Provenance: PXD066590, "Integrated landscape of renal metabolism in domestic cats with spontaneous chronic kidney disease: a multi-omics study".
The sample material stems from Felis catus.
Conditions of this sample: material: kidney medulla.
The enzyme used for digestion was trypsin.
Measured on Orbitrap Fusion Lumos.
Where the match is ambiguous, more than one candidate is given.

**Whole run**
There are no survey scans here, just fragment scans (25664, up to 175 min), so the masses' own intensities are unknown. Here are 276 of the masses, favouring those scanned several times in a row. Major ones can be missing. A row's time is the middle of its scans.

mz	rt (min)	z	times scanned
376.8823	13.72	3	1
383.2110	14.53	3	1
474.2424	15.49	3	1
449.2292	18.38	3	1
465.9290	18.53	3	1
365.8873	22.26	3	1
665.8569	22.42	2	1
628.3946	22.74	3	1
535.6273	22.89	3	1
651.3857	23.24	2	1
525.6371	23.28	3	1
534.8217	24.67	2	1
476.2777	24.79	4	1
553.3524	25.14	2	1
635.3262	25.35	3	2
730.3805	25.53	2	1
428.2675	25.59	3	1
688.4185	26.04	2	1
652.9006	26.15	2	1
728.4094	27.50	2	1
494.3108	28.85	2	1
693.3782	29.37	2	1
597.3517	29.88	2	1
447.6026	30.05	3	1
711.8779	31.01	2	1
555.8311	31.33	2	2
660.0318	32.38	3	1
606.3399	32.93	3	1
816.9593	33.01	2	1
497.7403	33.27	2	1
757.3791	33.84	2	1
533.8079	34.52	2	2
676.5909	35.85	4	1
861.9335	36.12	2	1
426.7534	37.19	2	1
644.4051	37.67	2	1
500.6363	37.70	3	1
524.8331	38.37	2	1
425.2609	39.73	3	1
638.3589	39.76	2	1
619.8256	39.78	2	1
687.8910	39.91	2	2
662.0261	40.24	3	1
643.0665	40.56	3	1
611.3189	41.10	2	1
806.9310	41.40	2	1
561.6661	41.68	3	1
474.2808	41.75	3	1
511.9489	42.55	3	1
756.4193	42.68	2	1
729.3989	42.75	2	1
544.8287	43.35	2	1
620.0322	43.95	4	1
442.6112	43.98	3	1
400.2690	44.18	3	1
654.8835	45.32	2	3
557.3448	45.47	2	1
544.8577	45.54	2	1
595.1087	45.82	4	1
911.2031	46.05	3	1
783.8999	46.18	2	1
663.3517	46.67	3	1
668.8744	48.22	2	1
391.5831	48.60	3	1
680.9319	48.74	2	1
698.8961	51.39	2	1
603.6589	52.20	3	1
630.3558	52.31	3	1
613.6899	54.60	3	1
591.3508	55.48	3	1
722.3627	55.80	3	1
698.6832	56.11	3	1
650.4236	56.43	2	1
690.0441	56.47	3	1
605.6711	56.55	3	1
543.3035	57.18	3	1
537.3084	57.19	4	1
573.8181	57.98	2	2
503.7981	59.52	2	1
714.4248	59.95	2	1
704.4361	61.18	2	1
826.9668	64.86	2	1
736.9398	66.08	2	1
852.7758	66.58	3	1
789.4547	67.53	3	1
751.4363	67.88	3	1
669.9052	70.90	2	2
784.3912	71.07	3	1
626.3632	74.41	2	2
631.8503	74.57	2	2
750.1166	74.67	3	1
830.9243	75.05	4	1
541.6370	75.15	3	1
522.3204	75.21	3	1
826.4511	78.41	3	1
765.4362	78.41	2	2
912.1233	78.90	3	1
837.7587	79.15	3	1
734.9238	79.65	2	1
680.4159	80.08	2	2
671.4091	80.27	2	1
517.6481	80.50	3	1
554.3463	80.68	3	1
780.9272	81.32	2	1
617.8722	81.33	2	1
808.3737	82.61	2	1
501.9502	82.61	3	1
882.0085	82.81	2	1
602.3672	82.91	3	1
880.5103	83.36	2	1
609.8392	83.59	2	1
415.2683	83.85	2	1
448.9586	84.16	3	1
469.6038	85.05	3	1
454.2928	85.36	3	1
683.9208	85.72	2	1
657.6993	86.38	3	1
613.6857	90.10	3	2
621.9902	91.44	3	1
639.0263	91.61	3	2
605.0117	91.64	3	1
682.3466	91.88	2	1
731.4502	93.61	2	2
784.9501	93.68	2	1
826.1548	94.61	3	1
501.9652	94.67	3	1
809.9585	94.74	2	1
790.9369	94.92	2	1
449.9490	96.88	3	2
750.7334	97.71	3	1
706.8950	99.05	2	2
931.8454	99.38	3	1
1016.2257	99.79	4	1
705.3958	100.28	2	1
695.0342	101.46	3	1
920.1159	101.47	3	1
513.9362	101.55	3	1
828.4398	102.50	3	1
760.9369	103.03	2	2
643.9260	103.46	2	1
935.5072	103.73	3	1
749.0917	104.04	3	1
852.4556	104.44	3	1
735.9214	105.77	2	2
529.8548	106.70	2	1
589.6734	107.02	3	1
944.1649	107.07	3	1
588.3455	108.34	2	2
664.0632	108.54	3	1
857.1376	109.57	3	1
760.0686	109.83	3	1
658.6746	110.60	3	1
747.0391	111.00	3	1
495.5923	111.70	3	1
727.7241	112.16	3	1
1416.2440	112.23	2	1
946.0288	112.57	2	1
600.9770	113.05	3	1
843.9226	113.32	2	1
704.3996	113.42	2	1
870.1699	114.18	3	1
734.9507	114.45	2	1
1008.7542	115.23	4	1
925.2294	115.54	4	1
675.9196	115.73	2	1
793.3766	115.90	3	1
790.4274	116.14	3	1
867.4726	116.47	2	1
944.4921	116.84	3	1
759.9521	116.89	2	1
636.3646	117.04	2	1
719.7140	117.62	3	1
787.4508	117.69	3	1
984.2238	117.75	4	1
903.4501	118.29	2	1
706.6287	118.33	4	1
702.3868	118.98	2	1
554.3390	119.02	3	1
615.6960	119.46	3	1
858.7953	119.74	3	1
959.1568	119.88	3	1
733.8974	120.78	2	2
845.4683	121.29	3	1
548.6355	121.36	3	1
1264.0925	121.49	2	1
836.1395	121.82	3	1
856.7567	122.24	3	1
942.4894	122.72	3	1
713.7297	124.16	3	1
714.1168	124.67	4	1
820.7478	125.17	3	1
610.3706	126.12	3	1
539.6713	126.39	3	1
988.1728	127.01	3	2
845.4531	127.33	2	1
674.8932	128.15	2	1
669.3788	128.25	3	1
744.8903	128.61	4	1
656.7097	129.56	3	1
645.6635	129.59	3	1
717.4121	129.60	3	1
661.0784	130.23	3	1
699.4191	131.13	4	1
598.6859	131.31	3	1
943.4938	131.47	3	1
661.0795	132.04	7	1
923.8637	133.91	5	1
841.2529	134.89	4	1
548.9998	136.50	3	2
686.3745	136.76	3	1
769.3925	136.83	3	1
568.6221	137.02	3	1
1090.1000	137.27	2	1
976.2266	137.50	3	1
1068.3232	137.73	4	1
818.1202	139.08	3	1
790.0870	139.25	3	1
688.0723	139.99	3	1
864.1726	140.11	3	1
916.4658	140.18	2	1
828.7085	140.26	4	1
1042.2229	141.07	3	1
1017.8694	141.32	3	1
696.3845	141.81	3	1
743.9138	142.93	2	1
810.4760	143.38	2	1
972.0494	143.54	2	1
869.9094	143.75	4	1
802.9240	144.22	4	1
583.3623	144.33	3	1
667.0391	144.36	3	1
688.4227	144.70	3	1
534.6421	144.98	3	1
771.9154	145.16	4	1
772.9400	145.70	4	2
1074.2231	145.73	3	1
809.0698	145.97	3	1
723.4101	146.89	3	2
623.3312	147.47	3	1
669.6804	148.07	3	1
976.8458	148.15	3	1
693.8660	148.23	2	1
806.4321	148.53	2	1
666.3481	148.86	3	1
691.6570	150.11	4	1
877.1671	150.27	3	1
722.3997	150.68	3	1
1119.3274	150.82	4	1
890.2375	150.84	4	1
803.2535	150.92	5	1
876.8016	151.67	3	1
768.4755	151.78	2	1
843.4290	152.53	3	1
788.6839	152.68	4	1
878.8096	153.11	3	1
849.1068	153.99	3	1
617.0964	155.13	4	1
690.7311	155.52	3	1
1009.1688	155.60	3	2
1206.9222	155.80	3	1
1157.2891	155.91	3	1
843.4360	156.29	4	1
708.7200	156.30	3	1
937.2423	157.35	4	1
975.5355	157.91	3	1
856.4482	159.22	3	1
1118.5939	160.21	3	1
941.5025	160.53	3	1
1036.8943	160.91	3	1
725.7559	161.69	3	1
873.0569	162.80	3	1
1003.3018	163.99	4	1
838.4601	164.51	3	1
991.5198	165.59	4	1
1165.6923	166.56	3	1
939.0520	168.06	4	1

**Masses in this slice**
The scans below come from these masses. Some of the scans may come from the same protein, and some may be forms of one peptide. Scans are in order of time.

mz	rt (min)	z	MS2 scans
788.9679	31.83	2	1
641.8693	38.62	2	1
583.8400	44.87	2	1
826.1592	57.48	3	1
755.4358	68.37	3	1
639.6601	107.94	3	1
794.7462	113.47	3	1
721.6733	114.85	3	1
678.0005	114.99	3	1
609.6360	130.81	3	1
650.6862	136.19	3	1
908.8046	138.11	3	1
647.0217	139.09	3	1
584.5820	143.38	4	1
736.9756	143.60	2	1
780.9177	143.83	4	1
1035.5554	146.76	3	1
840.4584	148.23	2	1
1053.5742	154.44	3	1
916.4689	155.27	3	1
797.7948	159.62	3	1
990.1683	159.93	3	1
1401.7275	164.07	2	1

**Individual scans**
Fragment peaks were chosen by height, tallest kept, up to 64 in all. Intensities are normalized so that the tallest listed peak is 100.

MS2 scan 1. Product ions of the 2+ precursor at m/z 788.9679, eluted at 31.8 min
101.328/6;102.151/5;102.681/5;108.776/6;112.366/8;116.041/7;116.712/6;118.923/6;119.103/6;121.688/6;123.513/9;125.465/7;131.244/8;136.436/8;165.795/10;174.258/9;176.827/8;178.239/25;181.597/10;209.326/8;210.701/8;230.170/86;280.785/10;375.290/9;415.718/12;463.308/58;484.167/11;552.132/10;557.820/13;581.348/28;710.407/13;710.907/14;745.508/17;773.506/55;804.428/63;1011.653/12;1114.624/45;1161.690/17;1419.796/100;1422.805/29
Peptide: (tmt)-WK(tmt)PEDSK(tmt) (confidence 0.70)
From: Aminotransferase class I/classII large domain-containing protein (AADAT, A0ABI7WUM6), if the peptide is right
Explained peaks:
- 230.170: cleaved tag
- 463.308: y2+
- 557.820: b5++
- 581.348: y6++
- 745.508: a2+
- 773.506: b2+
- 804.428: y5+
- 1114.624: b5+
- 1161.690: y6+

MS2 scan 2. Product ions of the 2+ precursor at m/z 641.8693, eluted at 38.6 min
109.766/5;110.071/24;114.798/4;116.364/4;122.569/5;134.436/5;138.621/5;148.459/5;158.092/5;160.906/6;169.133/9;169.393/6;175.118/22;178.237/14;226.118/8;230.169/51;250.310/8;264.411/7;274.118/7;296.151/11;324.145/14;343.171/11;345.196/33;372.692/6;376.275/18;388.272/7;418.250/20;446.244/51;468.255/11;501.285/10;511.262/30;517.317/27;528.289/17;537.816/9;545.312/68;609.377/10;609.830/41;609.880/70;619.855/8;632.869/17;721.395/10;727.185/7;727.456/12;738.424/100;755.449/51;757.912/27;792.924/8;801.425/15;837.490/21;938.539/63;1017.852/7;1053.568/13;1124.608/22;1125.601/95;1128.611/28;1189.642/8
Peptide: (tmt)-DTVPLPAGGAR (confidence 0.99)
From: phosphoenolpyruvate carboxykinase (GTP) (PCK2, A0ABI7ZXR9)
Explained peaks:
- 158.092: y1-NH3+
- 175.118: y1+
- 226.118: int. PAG
- 230.169: cleaved tag
- 343.171: y4-NH3+
- 345.196: b1+
- 418.250: a2+
- 446.244: b2+
- 511.262: y6-NH3+
- 517.317: a3+
- 528.289: y6+
- 545.312: b3+
- 632.869: prec-H2O++
- 721.395: y8-NH3+
- 727.456: a5+
- 738.424: y8+
- 755.449: b5+
- 837.490: y9+
- 938.539: y10+

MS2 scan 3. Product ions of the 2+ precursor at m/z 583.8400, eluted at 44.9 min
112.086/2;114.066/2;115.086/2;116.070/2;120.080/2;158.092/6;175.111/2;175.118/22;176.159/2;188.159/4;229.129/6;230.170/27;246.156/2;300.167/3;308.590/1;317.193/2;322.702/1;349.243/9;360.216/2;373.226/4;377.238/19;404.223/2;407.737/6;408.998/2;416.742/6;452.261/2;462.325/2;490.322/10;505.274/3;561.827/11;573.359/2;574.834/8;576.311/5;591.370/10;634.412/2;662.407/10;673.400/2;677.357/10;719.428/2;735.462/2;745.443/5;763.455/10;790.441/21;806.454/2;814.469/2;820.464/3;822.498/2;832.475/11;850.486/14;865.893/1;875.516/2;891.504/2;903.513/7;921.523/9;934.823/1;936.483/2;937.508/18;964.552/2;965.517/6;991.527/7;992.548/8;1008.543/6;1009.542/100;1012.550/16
Peptide: (tmt)-FLTATSAAR (confidence 0.99)
From: Aminotransferase class I/classII large domain-containing protein (AADAT, A0ABI7WUM6)
Explained peaks:
- 112.086: immonium R-NH3
- 120.080: immonium F
- 158.092: y1-NH3+
- 175.118: y1+
- 229.129: y2-NH3+
- 230.170: cleaved tag
- 246.156: y2+
- 300.167: y3-NH3+
- 317.193: y3+
- 349.243: a1+
- 377.238: b1+
- 404.223: y4+
- 462.325: a2+
- 490.322: b2+
- 505.274: y5+
- 573.359: b3-H2O+
- 574.834: prec-H2O++
- 576.311: y6+
- 591.370: b3+
- 634.412: a4+
- 662.407: b4+
- 677.357: y7+
- 735.462: a5+
- 745.443: b5-H2O+
- 763.455: b5+
- 790.441: y8+
- 832.475: b6-H2O+
- 850.486: b6+
- 903.513: b7-H2O+
- 921.523: b7+

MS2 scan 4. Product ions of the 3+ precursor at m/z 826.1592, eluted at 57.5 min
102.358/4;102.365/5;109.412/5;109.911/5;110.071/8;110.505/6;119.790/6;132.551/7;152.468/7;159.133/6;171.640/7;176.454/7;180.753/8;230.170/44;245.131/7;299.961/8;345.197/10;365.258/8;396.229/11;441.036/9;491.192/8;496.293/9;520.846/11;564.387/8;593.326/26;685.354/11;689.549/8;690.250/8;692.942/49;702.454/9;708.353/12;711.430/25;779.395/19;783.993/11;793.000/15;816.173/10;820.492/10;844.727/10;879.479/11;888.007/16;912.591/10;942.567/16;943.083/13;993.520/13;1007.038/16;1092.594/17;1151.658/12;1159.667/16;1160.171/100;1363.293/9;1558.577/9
Peptide: (tmt)-DK(tmt)PLK(tmt)DVTIADC(cam)GK(tmt) (confidence 0.99)
From: Peptidyl-prolyl cis-trans isomerase (PPIB, G3XEW6)
Explained peaks:
- 230.170: cleaved tag
- 345.197: b1+
- 593.326: y3+
- 692.942: b6++
- 702.454: b2+
- 708.353: y4+
- 711.430: y13+++
- 779.395: y5+
- 783.993: b8-H2O++
- 793.000: b8++
- 820.492: prec-NH3+++
- 888.007: y12++
- 912.591: b4+
- 942.567: b11++
- 993.520: y7+
- 1092.594: y8+

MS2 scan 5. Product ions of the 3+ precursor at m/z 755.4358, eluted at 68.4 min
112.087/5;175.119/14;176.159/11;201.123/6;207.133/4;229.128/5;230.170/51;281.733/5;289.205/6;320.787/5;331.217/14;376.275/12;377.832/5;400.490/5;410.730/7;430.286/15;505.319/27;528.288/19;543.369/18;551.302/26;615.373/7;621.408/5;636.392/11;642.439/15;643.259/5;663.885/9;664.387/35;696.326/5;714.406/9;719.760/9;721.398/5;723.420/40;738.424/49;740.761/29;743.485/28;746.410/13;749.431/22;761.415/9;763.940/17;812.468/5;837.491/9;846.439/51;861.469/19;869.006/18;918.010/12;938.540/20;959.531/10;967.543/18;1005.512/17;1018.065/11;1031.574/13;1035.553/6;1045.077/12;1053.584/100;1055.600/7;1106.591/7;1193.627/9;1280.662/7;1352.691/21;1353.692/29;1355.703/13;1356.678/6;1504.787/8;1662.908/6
Against scan 2, this peptide measures about 981.56 Da heavier. Recurring here: scan 2's y1+, y6+, y8+, y9+ and y10+.
Peptide: (tmt)-TVIVTPSQRDTVPLPAGGAR (confidence 0.99)
From: phosphoenolpyruvate carboxykinase (GTP) (PCK2, A0ABI7ZXR9)
Explained peaks:
- 112.087: immonium R-NH3
- 175.119: y1+
- 201.123: int. VT
- 229.128: y2-NH3+
- 230.170: cleaved tag
- 331.217: b1+
- 430.286: b2+
- 528.288: y6+
- 543.369: b3+
- 642.439: b4+
- 663.885: b10++
- 714.406: b11++
- 721.398: y8-NH3+
- 738.424: y8+
- 743.485: b5+
- 749.431: prec-H2O+++
- 761.415: y15++
- 763.940: b12++
- 812.468: b13++
- 837.491: y9+
- 861.469: y17++
- 869.006: b14++
- 918.010: y18++
- 938.540: y10+
- 967.543: y19++
- 1035.553: y11-H2O+
- 1504.787: y15-NH3+

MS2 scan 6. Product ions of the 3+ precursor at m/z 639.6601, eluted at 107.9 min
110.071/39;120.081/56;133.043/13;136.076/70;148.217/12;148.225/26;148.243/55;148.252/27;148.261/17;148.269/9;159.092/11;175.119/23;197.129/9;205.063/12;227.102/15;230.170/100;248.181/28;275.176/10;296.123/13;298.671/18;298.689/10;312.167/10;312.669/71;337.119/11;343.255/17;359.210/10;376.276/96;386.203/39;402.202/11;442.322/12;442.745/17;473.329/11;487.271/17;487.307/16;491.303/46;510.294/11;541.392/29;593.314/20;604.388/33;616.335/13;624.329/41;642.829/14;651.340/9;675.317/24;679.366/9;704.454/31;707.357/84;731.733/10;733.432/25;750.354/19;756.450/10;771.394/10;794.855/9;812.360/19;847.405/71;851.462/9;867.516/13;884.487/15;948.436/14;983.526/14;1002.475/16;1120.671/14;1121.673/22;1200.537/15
Peptide: (tmt)-EAGHFLWPGFGENAR (confidence 0.99)
From: phosphoenolpyruvate carboxykinase (GTP) (PCK2, A0ABI7ZXR9)
Explained peaks:
- 110.071: immonium H
- 120.081: immonium F
- 159.092: immonium W
- 175.119: y1+
- 230.170: cleaved tag
- 312.669: b4++
- 359.210: b1+
- 386.203: b5++
- 442.745: b6++
- 487.271: b3+
- 624.329: b4+
- 675.317: y6-H2O+
- 750.354: y7+
- 771.394: b5+
- 847.405: y8+
- 884.487: b6+

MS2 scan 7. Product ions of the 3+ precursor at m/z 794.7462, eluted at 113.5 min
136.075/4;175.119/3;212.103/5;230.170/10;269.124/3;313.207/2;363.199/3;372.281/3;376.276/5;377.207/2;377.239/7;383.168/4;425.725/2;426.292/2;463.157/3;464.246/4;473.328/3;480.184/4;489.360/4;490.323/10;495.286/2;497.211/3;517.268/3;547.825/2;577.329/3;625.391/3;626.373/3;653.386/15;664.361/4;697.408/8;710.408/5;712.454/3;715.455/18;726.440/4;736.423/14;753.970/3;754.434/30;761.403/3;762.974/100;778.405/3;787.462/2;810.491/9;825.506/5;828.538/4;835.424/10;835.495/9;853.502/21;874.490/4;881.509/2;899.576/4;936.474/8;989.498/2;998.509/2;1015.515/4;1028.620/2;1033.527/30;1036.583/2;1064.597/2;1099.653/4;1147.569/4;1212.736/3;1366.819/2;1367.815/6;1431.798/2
Peptide: (tmt)-FLYTVPNGNNPTGNSLTTSR (confidence 0.99)
From: Aminotransferase class I/classII large domain-containing protein (AADAT, A0ABI7WUM6)
Explained peaks:
- 136.075: immonium Y
- 175.119: y1+
- 212.103: int. PN
- 230.170: cleaved tag
- 269.124: int. PNG
- 363.199: y3+
- 377.239: b1+
- 383.168: int. PNGN
- 464.246: y4+
- 490.323: b2+
- 497.211: int. PNGNN
- 517.268: y10++
- 577.329: y5+
- 625.391: a3+
- 653.386: b3+
- 664.361: y6+
- 726.440: a4+
- 736.423: b4-H2O+
- 754.434: b4+
- 778.405: y7+
- 825.506: a5+
- 835.424: y8+
- 835.495: b5-H2O+
- 853.502: b5+
- 936.474: y9+
- 1015.515: y10-H2O+
- 1033.527: y10+
- 1064.597: b7+
- 1147.569: y11+

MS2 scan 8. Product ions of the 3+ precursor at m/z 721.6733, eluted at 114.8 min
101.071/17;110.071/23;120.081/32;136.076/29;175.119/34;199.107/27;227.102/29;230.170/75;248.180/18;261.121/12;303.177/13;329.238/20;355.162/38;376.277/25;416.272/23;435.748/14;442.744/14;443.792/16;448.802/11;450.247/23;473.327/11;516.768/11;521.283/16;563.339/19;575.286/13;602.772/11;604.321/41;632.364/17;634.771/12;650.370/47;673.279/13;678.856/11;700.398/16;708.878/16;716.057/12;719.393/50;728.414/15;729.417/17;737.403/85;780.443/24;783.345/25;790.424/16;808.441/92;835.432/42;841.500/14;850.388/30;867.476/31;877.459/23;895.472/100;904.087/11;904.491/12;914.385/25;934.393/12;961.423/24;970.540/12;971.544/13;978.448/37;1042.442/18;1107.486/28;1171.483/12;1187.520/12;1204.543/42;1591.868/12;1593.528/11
Peptide: (tmt)-VSFSSASPEQMDM(ox)AFQR (confidence 0.95)
From: Aminotransferase class I/classII large domain-containing protein (AADAT, A0ABI7WUM6)
Explained peaks:
- 101.071: immonium Q
- 120.081: immonium F
- 175.119: y1+
- 199.107: int. PE-CO
- 227.102: int. PE
- 230.170: cleaved tag
- 303.177: y2+
- 329.238: b1+
- 355.162: int. PEQ
- 416.272: b2+
- 450.247: y3+
- 521.283: y4+
- 563.339: b3+
- 602.772: y10-CH4SO++
- 604.321: y5-CH4SO+
- 632.364: b4-H2O+
- 634.771: y10++
- 650.370: b4+
- 719.393: b5-H2O+
- 737.403: b5+
- 780.443: a6+
- 783.345: y6+
- 790.424: b6-H2O+
- 808.441: b6+
- 850.388: y7-CH4SO+
- 867.476: a7+
- 877.459: b7-H2O+
- 895.472: b7+
- 914.385: y7+
- 978.448: y8-CH4SO+
- 1042.442: y8+
- 1107.486: y9-CH4SO+
- 1171.483: y9+
- 1204.543: y10-CH4SO+

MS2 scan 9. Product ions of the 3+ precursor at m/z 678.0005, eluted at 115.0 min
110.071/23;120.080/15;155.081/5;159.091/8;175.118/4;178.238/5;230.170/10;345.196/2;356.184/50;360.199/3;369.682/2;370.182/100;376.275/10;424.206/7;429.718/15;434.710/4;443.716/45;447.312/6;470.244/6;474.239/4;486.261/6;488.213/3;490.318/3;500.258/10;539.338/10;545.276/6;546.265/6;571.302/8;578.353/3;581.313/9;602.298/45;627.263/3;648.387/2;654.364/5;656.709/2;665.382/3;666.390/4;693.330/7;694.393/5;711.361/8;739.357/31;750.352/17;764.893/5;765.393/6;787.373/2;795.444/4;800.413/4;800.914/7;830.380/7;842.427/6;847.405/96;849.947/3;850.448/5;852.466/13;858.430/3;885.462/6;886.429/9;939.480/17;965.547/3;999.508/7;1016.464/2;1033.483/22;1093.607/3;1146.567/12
Relative to scan 6, the neutral mass is about 115.02 Da heavier. Shared peaks include scan 6's y1+, y7+ and y8+. Shifted by that mass, divided by the ion's charge: that scan's b1+ to 474.239 (b2+ here), b3+ to 602.298 (b4+ here), b4+ to 739.357 (b5+ here), b4++ to 370.182 (b5++ here), b5+ to 886.429 (b6+ here).
Peptide: (tmt)-DEAGHFLWPGFGENAR (confidence 0.99)
From: phosphoenolpyruvate carboxykinase (GTP) (PCK2, A0ABI7ZXR9)
Explained peaks:
- 110.071: immonium H
- 120.080: immonium F
- 155.081: int. PG
- 159.091: immonium W
- 175.118: y1+
- 230.170: cleaved tag
- 345.196: b1+
- 360.199: y3+
- 370.182: b5++
- 424.206: y8++
- 434.710: b6-H2O++
- 443.716: b6++
- 474.239: b2+
- 488.213: int. PGFGE
- 500.258: b7++
- 545.276: b3+
- 546.265: y5+
- 602.298: b4+
- 693.330: y6+
- 711.361: a5+
- 739.357: b5+
- 750.352: y7+
- 830.380: y8-NH3+
- 847.405: y8+
- 858.430: a6+
- 886.429: b6+
- 999.508: b7+
- 1016.464: y9-NH3+
- 1033.483: y9+
- 1146.567: y10+

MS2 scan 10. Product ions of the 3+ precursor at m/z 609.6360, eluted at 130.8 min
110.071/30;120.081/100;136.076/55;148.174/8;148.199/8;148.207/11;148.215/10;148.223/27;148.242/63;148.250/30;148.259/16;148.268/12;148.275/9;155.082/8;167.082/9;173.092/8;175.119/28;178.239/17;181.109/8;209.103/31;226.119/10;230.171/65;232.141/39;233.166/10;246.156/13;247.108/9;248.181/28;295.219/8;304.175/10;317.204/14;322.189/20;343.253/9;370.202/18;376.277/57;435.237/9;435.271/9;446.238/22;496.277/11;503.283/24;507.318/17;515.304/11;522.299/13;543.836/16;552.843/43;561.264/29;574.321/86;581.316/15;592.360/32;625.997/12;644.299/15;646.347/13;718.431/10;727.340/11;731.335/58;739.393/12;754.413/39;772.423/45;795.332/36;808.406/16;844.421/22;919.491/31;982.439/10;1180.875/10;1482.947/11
Peptide: (tmt)-SWAPTFLSM(ox)DVDGR (confidence 0.99)
From: Aminotransferase class I/classII large domain-containing protein (AADAT, A0ABI7WUM6)
Explained peaks:
- 120.081: immonium F
- 175.119: y1+
- 230.171: cleaved tag
- 232.141: y2+
- 317.204: b1+
- 446.238: y4+
- 503.283: b2+
- 561.264: y5+
- 574.321: b3+
- 644.299: y6-CH4SO+
- 731.335: y7-CH4SO+
- 754.413: b5-H2O+
- 772.423: b5+
- 795.332: y7+
- 844.421: y8-CH4SO+
- 919.491: b6+

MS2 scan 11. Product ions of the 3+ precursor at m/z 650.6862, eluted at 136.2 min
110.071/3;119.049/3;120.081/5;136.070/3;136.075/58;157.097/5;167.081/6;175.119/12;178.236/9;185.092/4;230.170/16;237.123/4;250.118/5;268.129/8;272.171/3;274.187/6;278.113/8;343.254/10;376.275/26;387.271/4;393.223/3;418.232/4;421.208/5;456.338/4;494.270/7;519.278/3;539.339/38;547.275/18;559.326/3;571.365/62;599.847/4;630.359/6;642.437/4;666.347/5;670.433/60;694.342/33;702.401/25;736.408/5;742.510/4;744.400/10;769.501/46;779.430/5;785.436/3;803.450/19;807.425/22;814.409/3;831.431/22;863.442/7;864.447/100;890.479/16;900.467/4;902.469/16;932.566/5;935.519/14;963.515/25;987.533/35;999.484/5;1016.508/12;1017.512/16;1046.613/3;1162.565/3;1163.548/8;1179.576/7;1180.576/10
Peptide: (tmt)-GMEFLGVPSTYYK(tmt) (confidence 0.99)
From: 4-hydroxyphenylpyruvate dioxygenase (HPD, A0ABI7Z1G3)
Explained peaks:
- 120.081: immonium F
- 136.075: immonium Y
- 157.097: int. GV
- 167.081: int. PS-H2O
- 185.092: int. PS
- 230.170: cleaved tag
- 376.275: y1+
- 393.223: y4-H2O++
- 418.232: b2+
- 494.270: y6++
- 519.278: a3+
- 539.339: y2+
- 547.275: b3+
- 666.347: a4+
- 694.342: b4+
- 702.401: y3+
- 779.430: a5+
- 785.436: y4-H2O+
- 803.450: y4+
- 807.425: b5+
- 864.447: b6+
- 890.479: y5+
- 935.519: a7+
- 963.515: b7+
- 987.533: y6+

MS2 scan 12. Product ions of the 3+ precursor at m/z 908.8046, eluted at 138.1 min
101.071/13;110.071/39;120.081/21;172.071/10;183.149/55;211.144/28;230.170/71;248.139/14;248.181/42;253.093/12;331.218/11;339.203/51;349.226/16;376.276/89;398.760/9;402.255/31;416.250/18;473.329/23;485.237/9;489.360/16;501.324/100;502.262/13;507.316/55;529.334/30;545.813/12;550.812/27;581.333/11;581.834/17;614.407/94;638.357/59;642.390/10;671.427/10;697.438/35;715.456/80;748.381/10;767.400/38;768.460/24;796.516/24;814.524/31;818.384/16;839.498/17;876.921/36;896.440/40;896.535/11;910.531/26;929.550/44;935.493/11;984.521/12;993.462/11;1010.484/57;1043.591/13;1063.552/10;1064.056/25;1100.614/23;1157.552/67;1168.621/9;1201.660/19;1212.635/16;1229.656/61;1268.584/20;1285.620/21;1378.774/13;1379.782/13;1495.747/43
Peptide: (tmt)-TAVITVDNGEPIQFNEEMMK(tmt) (confidence 0.99)
From: Aminotransferase class I/classII large domain-containing protein (AADAT, A0ABI7WUM6)
Explained peaks:
- 101.071: immonium Q
- 120.081: immonium F
- 172.071: int. NG
- 183.149: int. PI-CO
- 211.144: int. PI
- 230.170: cleaved tag
- 331.218: b1+
- 339.203: int. PIQ
- 376.276: y1+
- 402.255: b2+
- 473.329: a3+
- 501.324: b3+
- 507.316: y2+
- 614.407: b4+
- 638.357: y3+
- 697.438: b5-H2O+
- 715.456: b5+
- 748.381: y10++
- 767.400: y4+
- 796.516: b6-H2O+
- 814.524: b6+
- 896.440: y5+
- 929.550: b7+
- 993.462: y6-NH3+
- 1010.484: y6+
- 1043.591: b8+
- 1100.614: b9+
- 1157.552: y7+
- 1201.660: a10+
- 1212.635: b10-NH3+
- 1229.656: b10+
- 1268.584: y8-NH3+
- 1285.620: y8+
- 1495.747: y10+

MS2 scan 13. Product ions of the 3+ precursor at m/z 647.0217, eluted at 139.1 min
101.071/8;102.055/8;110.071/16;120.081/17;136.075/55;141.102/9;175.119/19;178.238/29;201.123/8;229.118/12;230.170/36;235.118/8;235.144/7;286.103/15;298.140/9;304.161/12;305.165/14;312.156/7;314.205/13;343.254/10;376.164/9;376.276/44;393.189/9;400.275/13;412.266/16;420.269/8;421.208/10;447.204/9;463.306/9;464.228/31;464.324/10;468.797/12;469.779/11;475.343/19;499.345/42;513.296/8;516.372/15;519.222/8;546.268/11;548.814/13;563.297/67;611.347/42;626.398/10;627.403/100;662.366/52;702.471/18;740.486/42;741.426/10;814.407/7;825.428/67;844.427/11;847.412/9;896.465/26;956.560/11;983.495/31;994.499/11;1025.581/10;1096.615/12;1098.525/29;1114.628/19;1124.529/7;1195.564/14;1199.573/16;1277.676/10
Peptide: (tmt)-IGVQLTDSAYVVASMR (confidence 0.99)
From: phosphoenolpyruvate carboxykinase (GTP) (PCK2, A0ABI7ZXR9)
Explained peaks:
- 101.071: immonium Q
- 136.075: immonium Y
- 175.119: y1+
- 230.170: cleaved tag
- 343.254: b1+
- 376.164: y3-NH3+
- 393.189: y3+
- 400.275: b2+
- 421.208: int. SAYV
- 447.204: y4-NH3+
- 464.228: y4+
- 499.345: b3+
- 546.268: y5-NH3+
- 563.297: y5+
- 627.403: b4+
- 662.366: y6+
- 740.486: b5+
- 825.428: y7+
- 896.465: y8+
- 956.560: b7+
- 983.495: y9+
- 1025.581: b8-H2O+
- 1096.615: b9-H2O+
- 1098.525: y10+
- 1114.628: b9+
- 1199.573: y11+

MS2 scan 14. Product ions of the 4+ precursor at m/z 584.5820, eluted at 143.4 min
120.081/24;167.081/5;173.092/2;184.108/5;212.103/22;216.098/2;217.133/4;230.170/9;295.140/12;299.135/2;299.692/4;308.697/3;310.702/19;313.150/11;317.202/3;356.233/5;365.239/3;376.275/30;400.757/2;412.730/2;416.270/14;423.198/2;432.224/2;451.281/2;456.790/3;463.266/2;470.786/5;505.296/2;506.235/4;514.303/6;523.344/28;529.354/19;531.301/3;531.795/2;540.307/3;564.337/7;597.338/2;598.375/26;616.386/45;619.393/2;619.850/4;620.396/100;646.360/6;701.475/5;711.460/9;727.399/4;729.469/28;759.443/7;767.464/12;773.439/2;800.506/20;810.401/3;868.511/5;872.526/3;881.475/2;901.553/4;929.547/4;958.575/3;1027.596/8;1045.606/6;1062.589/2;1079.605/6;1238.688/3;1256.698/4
Peptide: (tmt)-SVISLATGSPNPNTFPFK(tmt) (confidence 0.99)
From: Aminotransferase class I/classII large domain-containing protein (AADAT, A0ABI7WUM6)
Explained peaks:
- 120.081: immonium F
- 173.092: int. AT
- 184.108: int. PN-CO
- 212.103: int. PN
- 216.098: int. NT
- 230.170: cleaved tag
- 295.140: int. PNT-H2O
- 299.135: int. SPN
- 310.702: y3++
- 313.150: int. PNT
- 317.202: b1+
- 376.275: y1+
- 416.270: b2+
- 423.198: int. PNPN
- 523.344: y2+
- 529.354: b3+
- 531.301: y7-H2O++
- 531.795: y7-NH3++
- 540.307: y7++
- 598.375: b4-H2O+
- 616.386: b4+
- 620.396: y3+
- 701.475: a5+
- 711.460: b5-H2O+
- 729.469: b5+
- 767.464: y4+
- 800.506: b6+
- 868.511: y5+
- 901.553: b7+
- 958.575: b8+
- 1027.596: b9-H2O+
- 1045.606: b9+
- 1062.589: y7-NH3+
- 1079.605: y7+
- 1238.688: b11-H2O+
- 1256.698: b11+

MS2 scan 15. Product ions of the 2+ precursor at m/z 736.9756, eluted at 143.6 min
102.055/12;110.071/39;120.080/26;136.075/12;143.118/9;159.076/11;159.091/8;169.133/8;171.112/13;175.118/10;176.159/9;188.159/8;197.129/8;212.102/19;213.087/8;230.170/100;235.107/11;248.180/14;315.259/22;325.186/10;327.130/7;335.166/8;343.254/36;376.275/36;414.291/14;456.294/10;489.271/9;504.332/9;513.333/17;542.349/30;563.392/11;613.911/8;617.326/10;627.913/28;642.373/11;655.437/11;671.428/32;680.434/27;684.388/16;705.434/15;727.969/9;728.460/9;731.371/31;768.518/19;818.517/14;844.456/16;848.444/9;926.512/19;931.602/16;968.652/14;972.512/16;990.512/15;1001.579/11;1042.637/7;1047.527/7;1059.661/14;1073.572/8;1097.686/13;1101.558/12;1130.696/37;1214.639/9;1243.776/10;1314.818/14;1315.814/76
Peptide: (tmt)-LAQIIK(tmt)ESL (confidence 0.99)
From: Aminotransferase class I/classII large domain-containing protein (AADAT, A0ABI7WUM6)
Explained peaks:
- 102.055: immonium E
- 230.170: cleaved tag
- 315.259: a1+
- 343.254: b1+
- 414.291: b2+
- 542.349: b3+
- 563.392: b6++
- 627.913: b7++
- 655.437: b4+
- 671.428: b8++
- 705.434: y4+
- 727.969: prec-H2O++
- 728.460: prec-NH3++
- 768.518: b5+
- 818.517: y5+
- 931.602: y6+
- 1042.637: y7-NH3+
- 1059.661: y7+
- 1130.696: y8+

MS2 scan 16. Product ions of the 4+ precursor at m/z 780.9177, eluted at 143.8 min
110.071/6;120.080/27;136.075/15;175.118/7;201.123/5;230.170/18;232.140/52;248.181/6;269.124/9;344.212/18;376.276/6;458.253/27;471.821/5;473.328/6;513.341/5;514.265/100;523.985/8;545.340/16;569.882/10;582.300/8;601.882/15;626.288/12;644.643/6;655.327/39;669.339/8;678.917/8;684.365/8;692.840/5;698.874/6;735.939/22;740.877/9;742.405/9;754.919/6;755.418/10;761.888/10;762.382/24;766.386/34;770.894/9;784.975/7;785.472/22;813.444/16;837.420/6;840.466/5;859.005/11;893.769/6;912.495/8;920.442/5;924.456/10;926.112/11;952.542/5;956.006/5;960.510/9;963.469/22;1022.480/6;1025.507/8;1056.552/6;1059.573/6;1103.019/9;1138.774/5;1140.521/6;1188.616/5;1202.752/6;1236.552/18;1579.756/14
Peptide: (tmt)-K(tmt)EILM(ox)IPGNVFYTDTSAPSPYFR (confidence 0.99)
From: Aminotransferase class I/classII large domain-containing protein (AADAT, A0ABI7WUM6)
Explained peaks:
- 120.080: immonium F
- 136.075: immonium Y
- 175.118: y1+
- 230.170: cleaved tag
- 269.124: int. PGN
- 471.821: b4++
- 545.340: b5++
- 582.300: y4+
- 601.882: b6++
- 669.339: y5+
- 678.917: b8++
- 735.939: b9++
- 766.386: y6+
- 785.472: b10++
- 837.420: y7+
- 859.005: b11++
- 924.456: y8+
- 1025.507: y9+
- 1140.521: y10+
- 1202.752: b6+

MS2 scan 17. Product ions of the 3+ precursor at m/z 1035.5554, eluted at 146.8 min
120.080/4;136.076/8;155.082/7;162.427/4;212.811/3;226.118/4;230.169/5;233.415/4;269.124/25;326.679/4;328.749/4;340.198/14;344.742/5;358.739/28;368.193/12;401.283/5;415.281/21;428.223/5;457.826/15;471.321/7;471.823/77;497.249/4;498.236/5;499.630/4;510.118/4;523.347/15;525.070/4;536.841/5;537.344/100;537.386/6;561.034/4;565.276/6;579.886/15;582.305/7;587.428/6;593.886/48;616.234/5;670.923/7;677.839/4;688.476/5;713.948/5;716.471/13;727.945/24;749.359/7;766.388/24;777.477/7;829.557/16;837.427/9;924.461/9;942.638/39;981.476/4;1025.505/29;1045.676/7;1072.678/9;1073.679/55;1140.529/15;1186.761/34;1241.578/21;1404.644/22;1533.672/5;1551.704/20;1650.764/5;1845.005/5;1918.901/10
Against scan 16, this peptide measures about 16.00 Da lighter. Recurring here: that scan's b4++, y4+, y6+, y7+, y8+, y9+ and y10+. Moved by the same mass, divided by the ion's charge: scan 16's b5++ to 537.344, b6+ to 1186.761, b6++ to 593.886, b8++ to 670.923, b9++ to 727.945.
Peptide: (tmt)-K(tmt)EILMIPGNVFYTDTSAPSPYFR (confidence 0.99)
From: Aminotransferase class I/classII large domain-containing protein (AADAT, A0ABI7WUM6)
Explained peaks:
- 120.080: immonium F
- 136.076: immonium Y
- 155.082: int. PG
- 230.169: cleaved tag
- 269.124: int. PGN
- 358.739: b2++
- 368.193: int. PGNV
- 415.281: b3++
- 471.823: b4++
- 537.344: b5++
- 565.276: y4-NH3+
- 582.305: y4+
- 587.428: b1+
- 593.886: b6++
- 670.923: b8++
- 688.476: a2+
- 716.471: b2+
- 727.945: b9++
- 749.359: y6-NH3+
- 766.388: y6+
- 777.477: b10++
- 829.557: b3+
- 837.427: y7+
- 924.461: y8+
- 942.638: b4+
- 1025.505: y9+
- 1073.679: b5+
- 1140.529: y10+
- 1186.761: b6+
- 1241.578: y11+
- 1404.644: y12+
- 1551.704: y13+
- 1918.901: y17+

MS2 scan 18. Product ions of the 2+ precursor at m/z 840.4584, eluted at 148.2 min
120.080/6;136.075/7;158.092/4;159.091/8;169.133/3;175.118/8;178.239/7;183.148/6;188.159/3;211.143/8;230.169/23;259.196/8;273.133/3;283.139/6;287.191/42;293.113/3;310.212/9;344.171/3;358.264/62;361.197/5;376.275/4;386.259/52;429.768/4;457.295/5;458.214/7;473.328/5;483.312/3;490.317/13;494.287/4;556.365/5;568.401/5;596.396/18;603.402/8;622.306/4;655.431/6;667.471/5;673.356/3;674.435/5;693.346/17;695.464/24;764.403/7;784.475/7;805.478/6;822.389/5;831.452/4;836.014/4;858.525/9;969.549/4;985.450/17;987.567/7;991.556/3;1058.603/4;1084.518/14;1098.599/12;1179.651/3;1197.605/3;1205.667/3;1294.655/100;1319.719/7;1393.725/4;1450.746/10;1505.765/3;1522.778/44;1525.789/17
Peptide: (tmt)-GVPLVYEAFNWR (confidence 0.99)
From: phosphoenolpyruvate carboxykinase (GTP) (PCK2, A0ABI7ZXR9)
Explained peaks:
- 120.080: immonium F
- 136.075: immonium Y
- 158.092: y1-NH3+
- 159.091: immonium W
- 175.118: y1+
- 183.148: int. PL-CO
- 211.143: int. PL
- 230.169: cleaved tag
- 259.196: a1+
- 287.191: b1+
- 293.113: int. YE
- 310.212: int. VPL
- 344.171: y2-NH3+
- 358.264: a2+
- 361.197: y2+
- 386.259: b2+
- 458.214: y3-NH3+
- 483.312: b3+
- 568.401: a4+
- 596.396: b4+
- 622.306: y4+
- 667.471: a5+
- 673.356: int. PLVYEA
- 693.346: y5+
- 695.464: b5+
- 822.389: y6+
- 831.452: prec-H2O++
- 858.525: b6+
- 969.549: b7-H2O+
- 985.450: y7+
- 987.567: b7+
- 1058.603: b8+
- 1084.518: y8+
- 1197.605: y9+
- 1205.667: b9+
- 1294.655: y10+
- 1319.719: b10+
- 1393.725: y11+

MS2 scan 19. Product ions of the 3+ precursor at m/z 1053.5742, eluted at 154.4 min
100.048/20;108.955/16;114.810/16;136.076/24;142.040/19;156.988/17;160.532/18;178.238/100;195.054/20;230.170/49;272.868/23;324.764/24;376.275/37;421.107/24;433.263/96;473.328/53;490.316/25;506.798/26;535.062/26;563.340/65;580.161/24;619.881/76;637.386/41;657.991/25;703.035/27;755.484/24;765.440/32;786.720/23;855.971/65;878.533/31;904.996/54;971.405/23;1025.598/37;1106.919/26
Peptide: (tmt)-K(tmt)YDFLIIEDDPYYFLQFNK(tmt) (confidence 0.99)
From: Aminotransferase class I/classII large domain-containing protein (AADAT, A0ABI7WUM6)
Explained peaks:
- 136.076: immonium Y
- 230.170: cleaved tag
- 376.275: y1+
- 433.263: b3++
- 490.316: y2+
- 506.798: b4++
- 563.340: b5++
- 619.881: b6++
- 637.386: y3+
- 765.440: y4+
- 855.971: b10++
- 878.533: y5+
- 1025.598: y6+

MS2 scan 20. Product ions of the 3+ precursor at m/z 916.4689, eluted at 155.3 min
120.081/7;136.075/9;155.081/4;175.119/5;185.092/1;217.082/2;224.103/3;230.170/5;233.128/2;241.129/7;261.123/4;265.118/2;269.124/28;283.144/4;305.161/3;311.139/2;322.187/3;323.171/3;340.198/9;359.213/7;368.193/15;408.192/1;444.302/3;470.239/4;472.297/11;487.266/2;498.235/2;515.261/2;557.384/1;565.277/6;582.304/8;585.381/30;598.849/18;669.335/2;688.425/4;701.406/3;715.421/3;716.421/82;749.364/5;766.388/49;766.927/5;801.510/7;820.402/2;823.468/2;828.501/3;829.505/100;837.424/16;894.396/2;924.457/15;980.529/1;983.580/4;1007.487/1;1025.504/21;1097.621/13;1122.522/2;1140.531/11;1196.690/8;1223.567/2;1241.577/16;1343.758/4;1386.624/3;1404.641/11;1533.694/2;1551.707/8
Compared with scan 17, this peptide measures about 357.26 Da lighter. Recurring here: that scan's y6+, y7+, y8+, y9+, y10+, y11+, y12+ and y13+. Shifted by that mass: scan 17's b2+ to 359.213 (b1+ here), b3+ to 472.297 (b2+ here), b4+ to 585.381 (b3+ here), b5+ to 716.421 (b4+ here), b6+ to 829.505 (b5+ here).
Peptide: (tmt)-EILMIPGNVFYTDTSAPSPYFR (confidence 0.99)
From: Aminotransferase class I/classII large domain-containing protein (AADAT, A0ABI7WUM6)
Explained peaks:
- 120.081: immonium F
- 136.075: immonium Y
- 155.081: int. PG
- 175.119: y1+
- 185.092: int. PS
- 217.082: int. TD
- 230.170: cleaved tag
- 233.128: int. PY-CO
- 261.123: int. PY
- 265.118: int. YT
- 269.124: int. PGN
- 283.144: y4-NH3++
- 305.161: y2-NH3+
- 311.139: int. FY
- 322.187: y2+
- 359.213: b1+
- 368.193: int. PGNV
- 408.192: int. PYF
- 444.302: a2+
- 472.297: b2+
- 515.261: int. PGNVF
- 557.384: a3+
- 565.277: y4-NH3+
- 582.304: y4+
- 585.381: b3+
- 669.335: y5+
- 688.425: a4+
- 716.421: b4+
- 749.364: y6-NH3+
- 766.388: y6+
- 801.510: a5+
- 820.402: y7-NH3+
- 829.505: b5+
- 837.424: y7+
- 924.457: y8+
- 983.580: b7+
- 1007.487: y9-H2O+
- 1025.504: y9+
- 1097.621: b8+
- 1122.522: y10-H2O+
- 1140.531: y10+
- 1196.690: b9+
- 1223.567: y11-H2O+
- 1241.577: y11+
- 1343.758: b10+
- 1386.624: y12-H2O+
- 1404.641: y12+
- 1533.694: y13-H2O+
- 1551.707: y13+

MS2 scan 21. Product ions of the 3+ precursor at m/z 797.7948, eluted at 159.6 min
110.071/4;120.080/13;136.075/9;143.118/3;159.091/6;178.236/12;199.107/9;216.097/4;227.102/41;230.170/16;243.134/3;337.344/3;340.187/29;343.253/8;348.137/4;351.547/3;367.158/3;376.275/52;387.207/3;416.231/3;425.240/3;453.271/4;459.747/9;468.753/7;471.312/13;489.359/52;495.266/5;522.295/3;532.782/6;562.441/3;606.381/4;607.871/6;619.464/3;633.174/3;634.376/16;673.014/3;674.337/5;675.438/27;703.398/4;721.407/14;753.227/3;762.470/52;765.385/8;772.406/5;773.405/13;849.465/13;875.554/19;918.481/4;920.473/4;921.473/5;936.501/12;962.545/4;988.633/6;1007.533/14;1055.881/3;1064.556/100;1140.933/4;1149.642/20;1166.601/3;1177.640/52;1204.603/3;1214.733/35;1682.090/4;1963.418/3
Peptide: (tmt)-LQYSQSAGIPELLSWLK(tmt) (confidence 0.99)
From: Aminotransferase class I/classII large domain-containing protein (AADAT, A0ABI7WUM6)
Explained peaks:
- 136.075: immonium Y
- 159.091: immonium W
- 199.107: int. PE-CO
- 216.097: int. SQ
- 227.102: int. PE
- 230.170: cleaved tag
- 243.134: int. EL
- 340.187: int. IPE
- 343.253: b1+
- 376.275: y1+
- 453.271: int. IPEL
- 471.312: b2+
- 489.359: y2+
- 606.381: a3+
- 607.871: y8++
- 634.376: b3+
- 675.438: y3+
- 703.398: b4-H2O+
- 721.407: b4+
- 762.470: y4+
- 849.465: b5+
- 875.554: y5+
- 918.481: b6-H2O+
- 936.501: b6+
- 988.633: y6+
- 1007.533: b7+
- 1064.556: b8+
- 1149.642: a9+
- 1177.640: b9+
- 1214.733: y8+

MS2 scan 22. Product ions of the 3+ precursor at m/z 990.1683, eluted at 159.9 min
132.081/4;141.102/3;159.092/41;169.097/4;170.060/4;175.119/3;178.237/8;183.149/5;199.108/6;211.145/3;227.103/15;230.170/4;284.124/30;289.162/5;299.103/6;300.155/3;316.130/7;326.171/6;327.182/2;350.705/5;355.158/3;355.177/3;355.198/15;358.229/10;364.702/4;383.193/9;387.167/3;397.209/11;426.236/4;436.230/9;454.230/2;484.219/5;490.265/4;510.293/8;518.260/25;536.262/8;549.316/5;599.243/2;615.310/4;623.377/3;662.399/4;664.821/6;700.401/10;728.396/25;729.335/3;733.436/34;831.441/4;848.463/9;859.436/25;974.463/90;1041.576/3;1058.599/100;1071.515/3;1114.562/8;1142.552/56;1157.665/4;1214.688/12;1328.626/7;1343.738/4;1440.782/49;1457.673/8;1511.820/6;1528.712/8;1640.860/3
Peptide: (tmt)-QC(cam)PIMDPAWEAPEGVPIDAIIFGGR (confidence 0.99)
From: phosphoenolpyruvate carboxykinase (GTP) (PCK2, A0ABI7ZXR9)
Explained peaks:
- 141.102: int. PA-CO
- 159.092: immonium W
- 169.097: int. PA
- 175.119: y1+
- 183.149: int. PI-CO
- 199.108: int. PE-CO
- 211.145: int. PI
- 227.103: int. PE
- 230.170: cleaved tag
- 284.124: int. DPA
- 289.162: y3+
- 300.155: int. IDA
- 316.130: int. WE
- 326.171: int. PID
- 355.158: int. APEG
- 355.177: int. PAW
- 358.229: b1+
- 383.193: int. PEGV
- 387.167: int. AWE
- 397.209: int. PIDA
- 436.230: y4+
- 484.219: int. PAWE
- 490.265: a2+
- 510.293: int. PIDAI
- 518.260: b2+
- 549.316: y5+
- 615.310: b3+
- 623.377: int. PIDAII
- 662.399: y6+
- 700.401: a4+
- 728.396: b4+
- 733.436: y7+
- 831.441: y8-NH3+
- 848.463: y8+
- 859.436: b5+
- 974.463: b6+
- 1041.576: y10-NH3+
- 1058.599: y10+
- 1071.515: b7+
- 1114.562: a8+
- 1142.552: b8+
- 1157.665: y11+
- 1214.688: y12+
- 1328.626: b9+
- 1343.738: y13+
- 1440.782: y14+
- 1457.673: b10+
- 1511.820: y15+
- 1528.712: b11+
- 1640.860: y16+

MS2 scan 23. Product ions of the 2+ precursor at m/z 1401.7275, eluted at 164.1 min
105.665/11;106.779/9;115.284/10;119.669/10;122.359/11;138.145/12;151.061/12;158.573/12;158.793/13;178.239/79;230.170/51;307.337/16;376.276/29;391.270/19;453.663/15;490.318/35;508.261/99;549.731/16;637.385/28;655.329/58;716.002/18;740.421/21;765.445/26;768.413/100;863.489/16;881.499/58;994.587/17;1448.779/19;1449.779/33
Peptide: (tmt)-YDFLIIEDDPYYFLQFNK(tmt) with an M+1 precursor (confidence 0.99)
From: Aminotransferase class I/classII large domain-containing protein (AADAT, A0ABI7WUM6)
Explained peaks:
- 230.170: cleaved tag
- 376.276: y1+
- 490.318: y2+
- 508.261: b2+
- 637.385: y3+
- 655.329: b3+
- 740.421: a4+
- 765.445: y4+
- 768.413: b4+
- 863.489: b5-H2O+
- 881.499: b5+
- 994.587: b6+
- 1448.779: y9+
- 1449.779: y9+ iso1

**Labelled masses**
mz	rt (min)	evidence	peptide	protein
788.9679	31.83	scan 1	(tmt)-WK(tmt)PEDSK(tmt) (uncertain)	AADAT, if the peptide is right
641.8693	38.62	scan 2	(tmt)-DTVPLPAGGAR	PCK2
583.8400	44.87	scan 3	(tmt)-FLTATSAAR	AADAT
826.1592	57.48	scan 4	(tmt)-DK(tmt)PLK(tmt)DVTIADC(cam)GK(tmt)	PPIB
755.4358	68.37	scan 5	(tmt)-TVIVTPSQRDTVPLPAGGAR	PCK2
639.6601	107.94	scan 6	(tmt)-EAGHFLWPGFGENAR	PCK2
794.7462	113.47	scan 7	(tmt)-FLYTVPNGNNPTGNSLTTSR	AADAT
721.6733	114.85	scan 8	(tmt)-VSFSSASPEQMDM(ox)AFQR	AADAT
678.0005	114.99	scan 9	(tmt)-DEAGHFLWPGFGENAR	PCK2
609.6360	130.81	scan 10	(tmt)-SWAPTFLSM(ox)DVDGR	AADAT
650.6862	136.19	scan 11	(tmt)-GMEFLGVPSTYYK(tmt)	HPD
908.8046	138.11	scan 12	(tmt)-TAVITVDNGEPIQFNEEMMK(tmt)	AADAT
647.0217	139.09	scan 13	(tmt)-IGVQLTDSAYVVASMR	PCK2
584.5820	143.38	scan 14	(tmt)-SVISLATGSPNPNTFPFK(tmt)	AADAT
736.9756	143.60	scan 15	(tmt)-LAQIIK(tmt)ESL	AADAT
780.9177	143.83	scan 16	(tmt)-K(tmt)EILM(ox)IPGNVFYTDTSAPSPYFR	AADAT
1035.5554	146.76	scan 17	(tmt)-K(tmt)EILMIPGNVFYTDTSAPSPYFR	AADAT
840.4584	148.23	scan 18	(tmt)-GVPLVYEAFNWR	PCK2
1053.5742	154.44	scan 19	(tmt)-K(tmt)YDFLIIEDDPYYFLQFNK(tmt)	AADAT
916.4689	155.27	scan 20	(tmt)-EILMIPGNVFYTDTSAPSPYFR	AADAT
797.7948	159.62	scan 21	(tmt)-LQYSQSAGIPELLSWLK(tmt)	AADAT
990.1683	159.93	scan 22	(tmt)-QC(cam)PIMDPAWEAPEGVPIDAIIFGGR	PCK2
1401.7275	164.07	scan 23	(tmt)-YDFLIIEDDPYYFLQFNK(tmt) with an M+1 precursor	AADAT

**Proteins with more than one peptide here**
- Scans 2, 5, 6, 9, 13, 18 and 22: 7 peptides of phosphoenolpyruvate carboxykinase (GTP) (PCK2, A0ABI7ZXR9). These scans cover residues 109-128, 174-189, 430-454, 458-469 and 538-553 of its 640 residues.
- Scans 3, 7, 8, 10, 12, 14, 15, 16, 17, 19, 20, 21 and 23: 12 peptides of Aminotransferase class I/classII large domain-containing protein (AADAT, A0ABI7WUM6). These scans cover residues 6-14, 32-69, 72-88, 193-212, 222-254 and 377-425 of its 425 residues. Scan 1 may belong here too.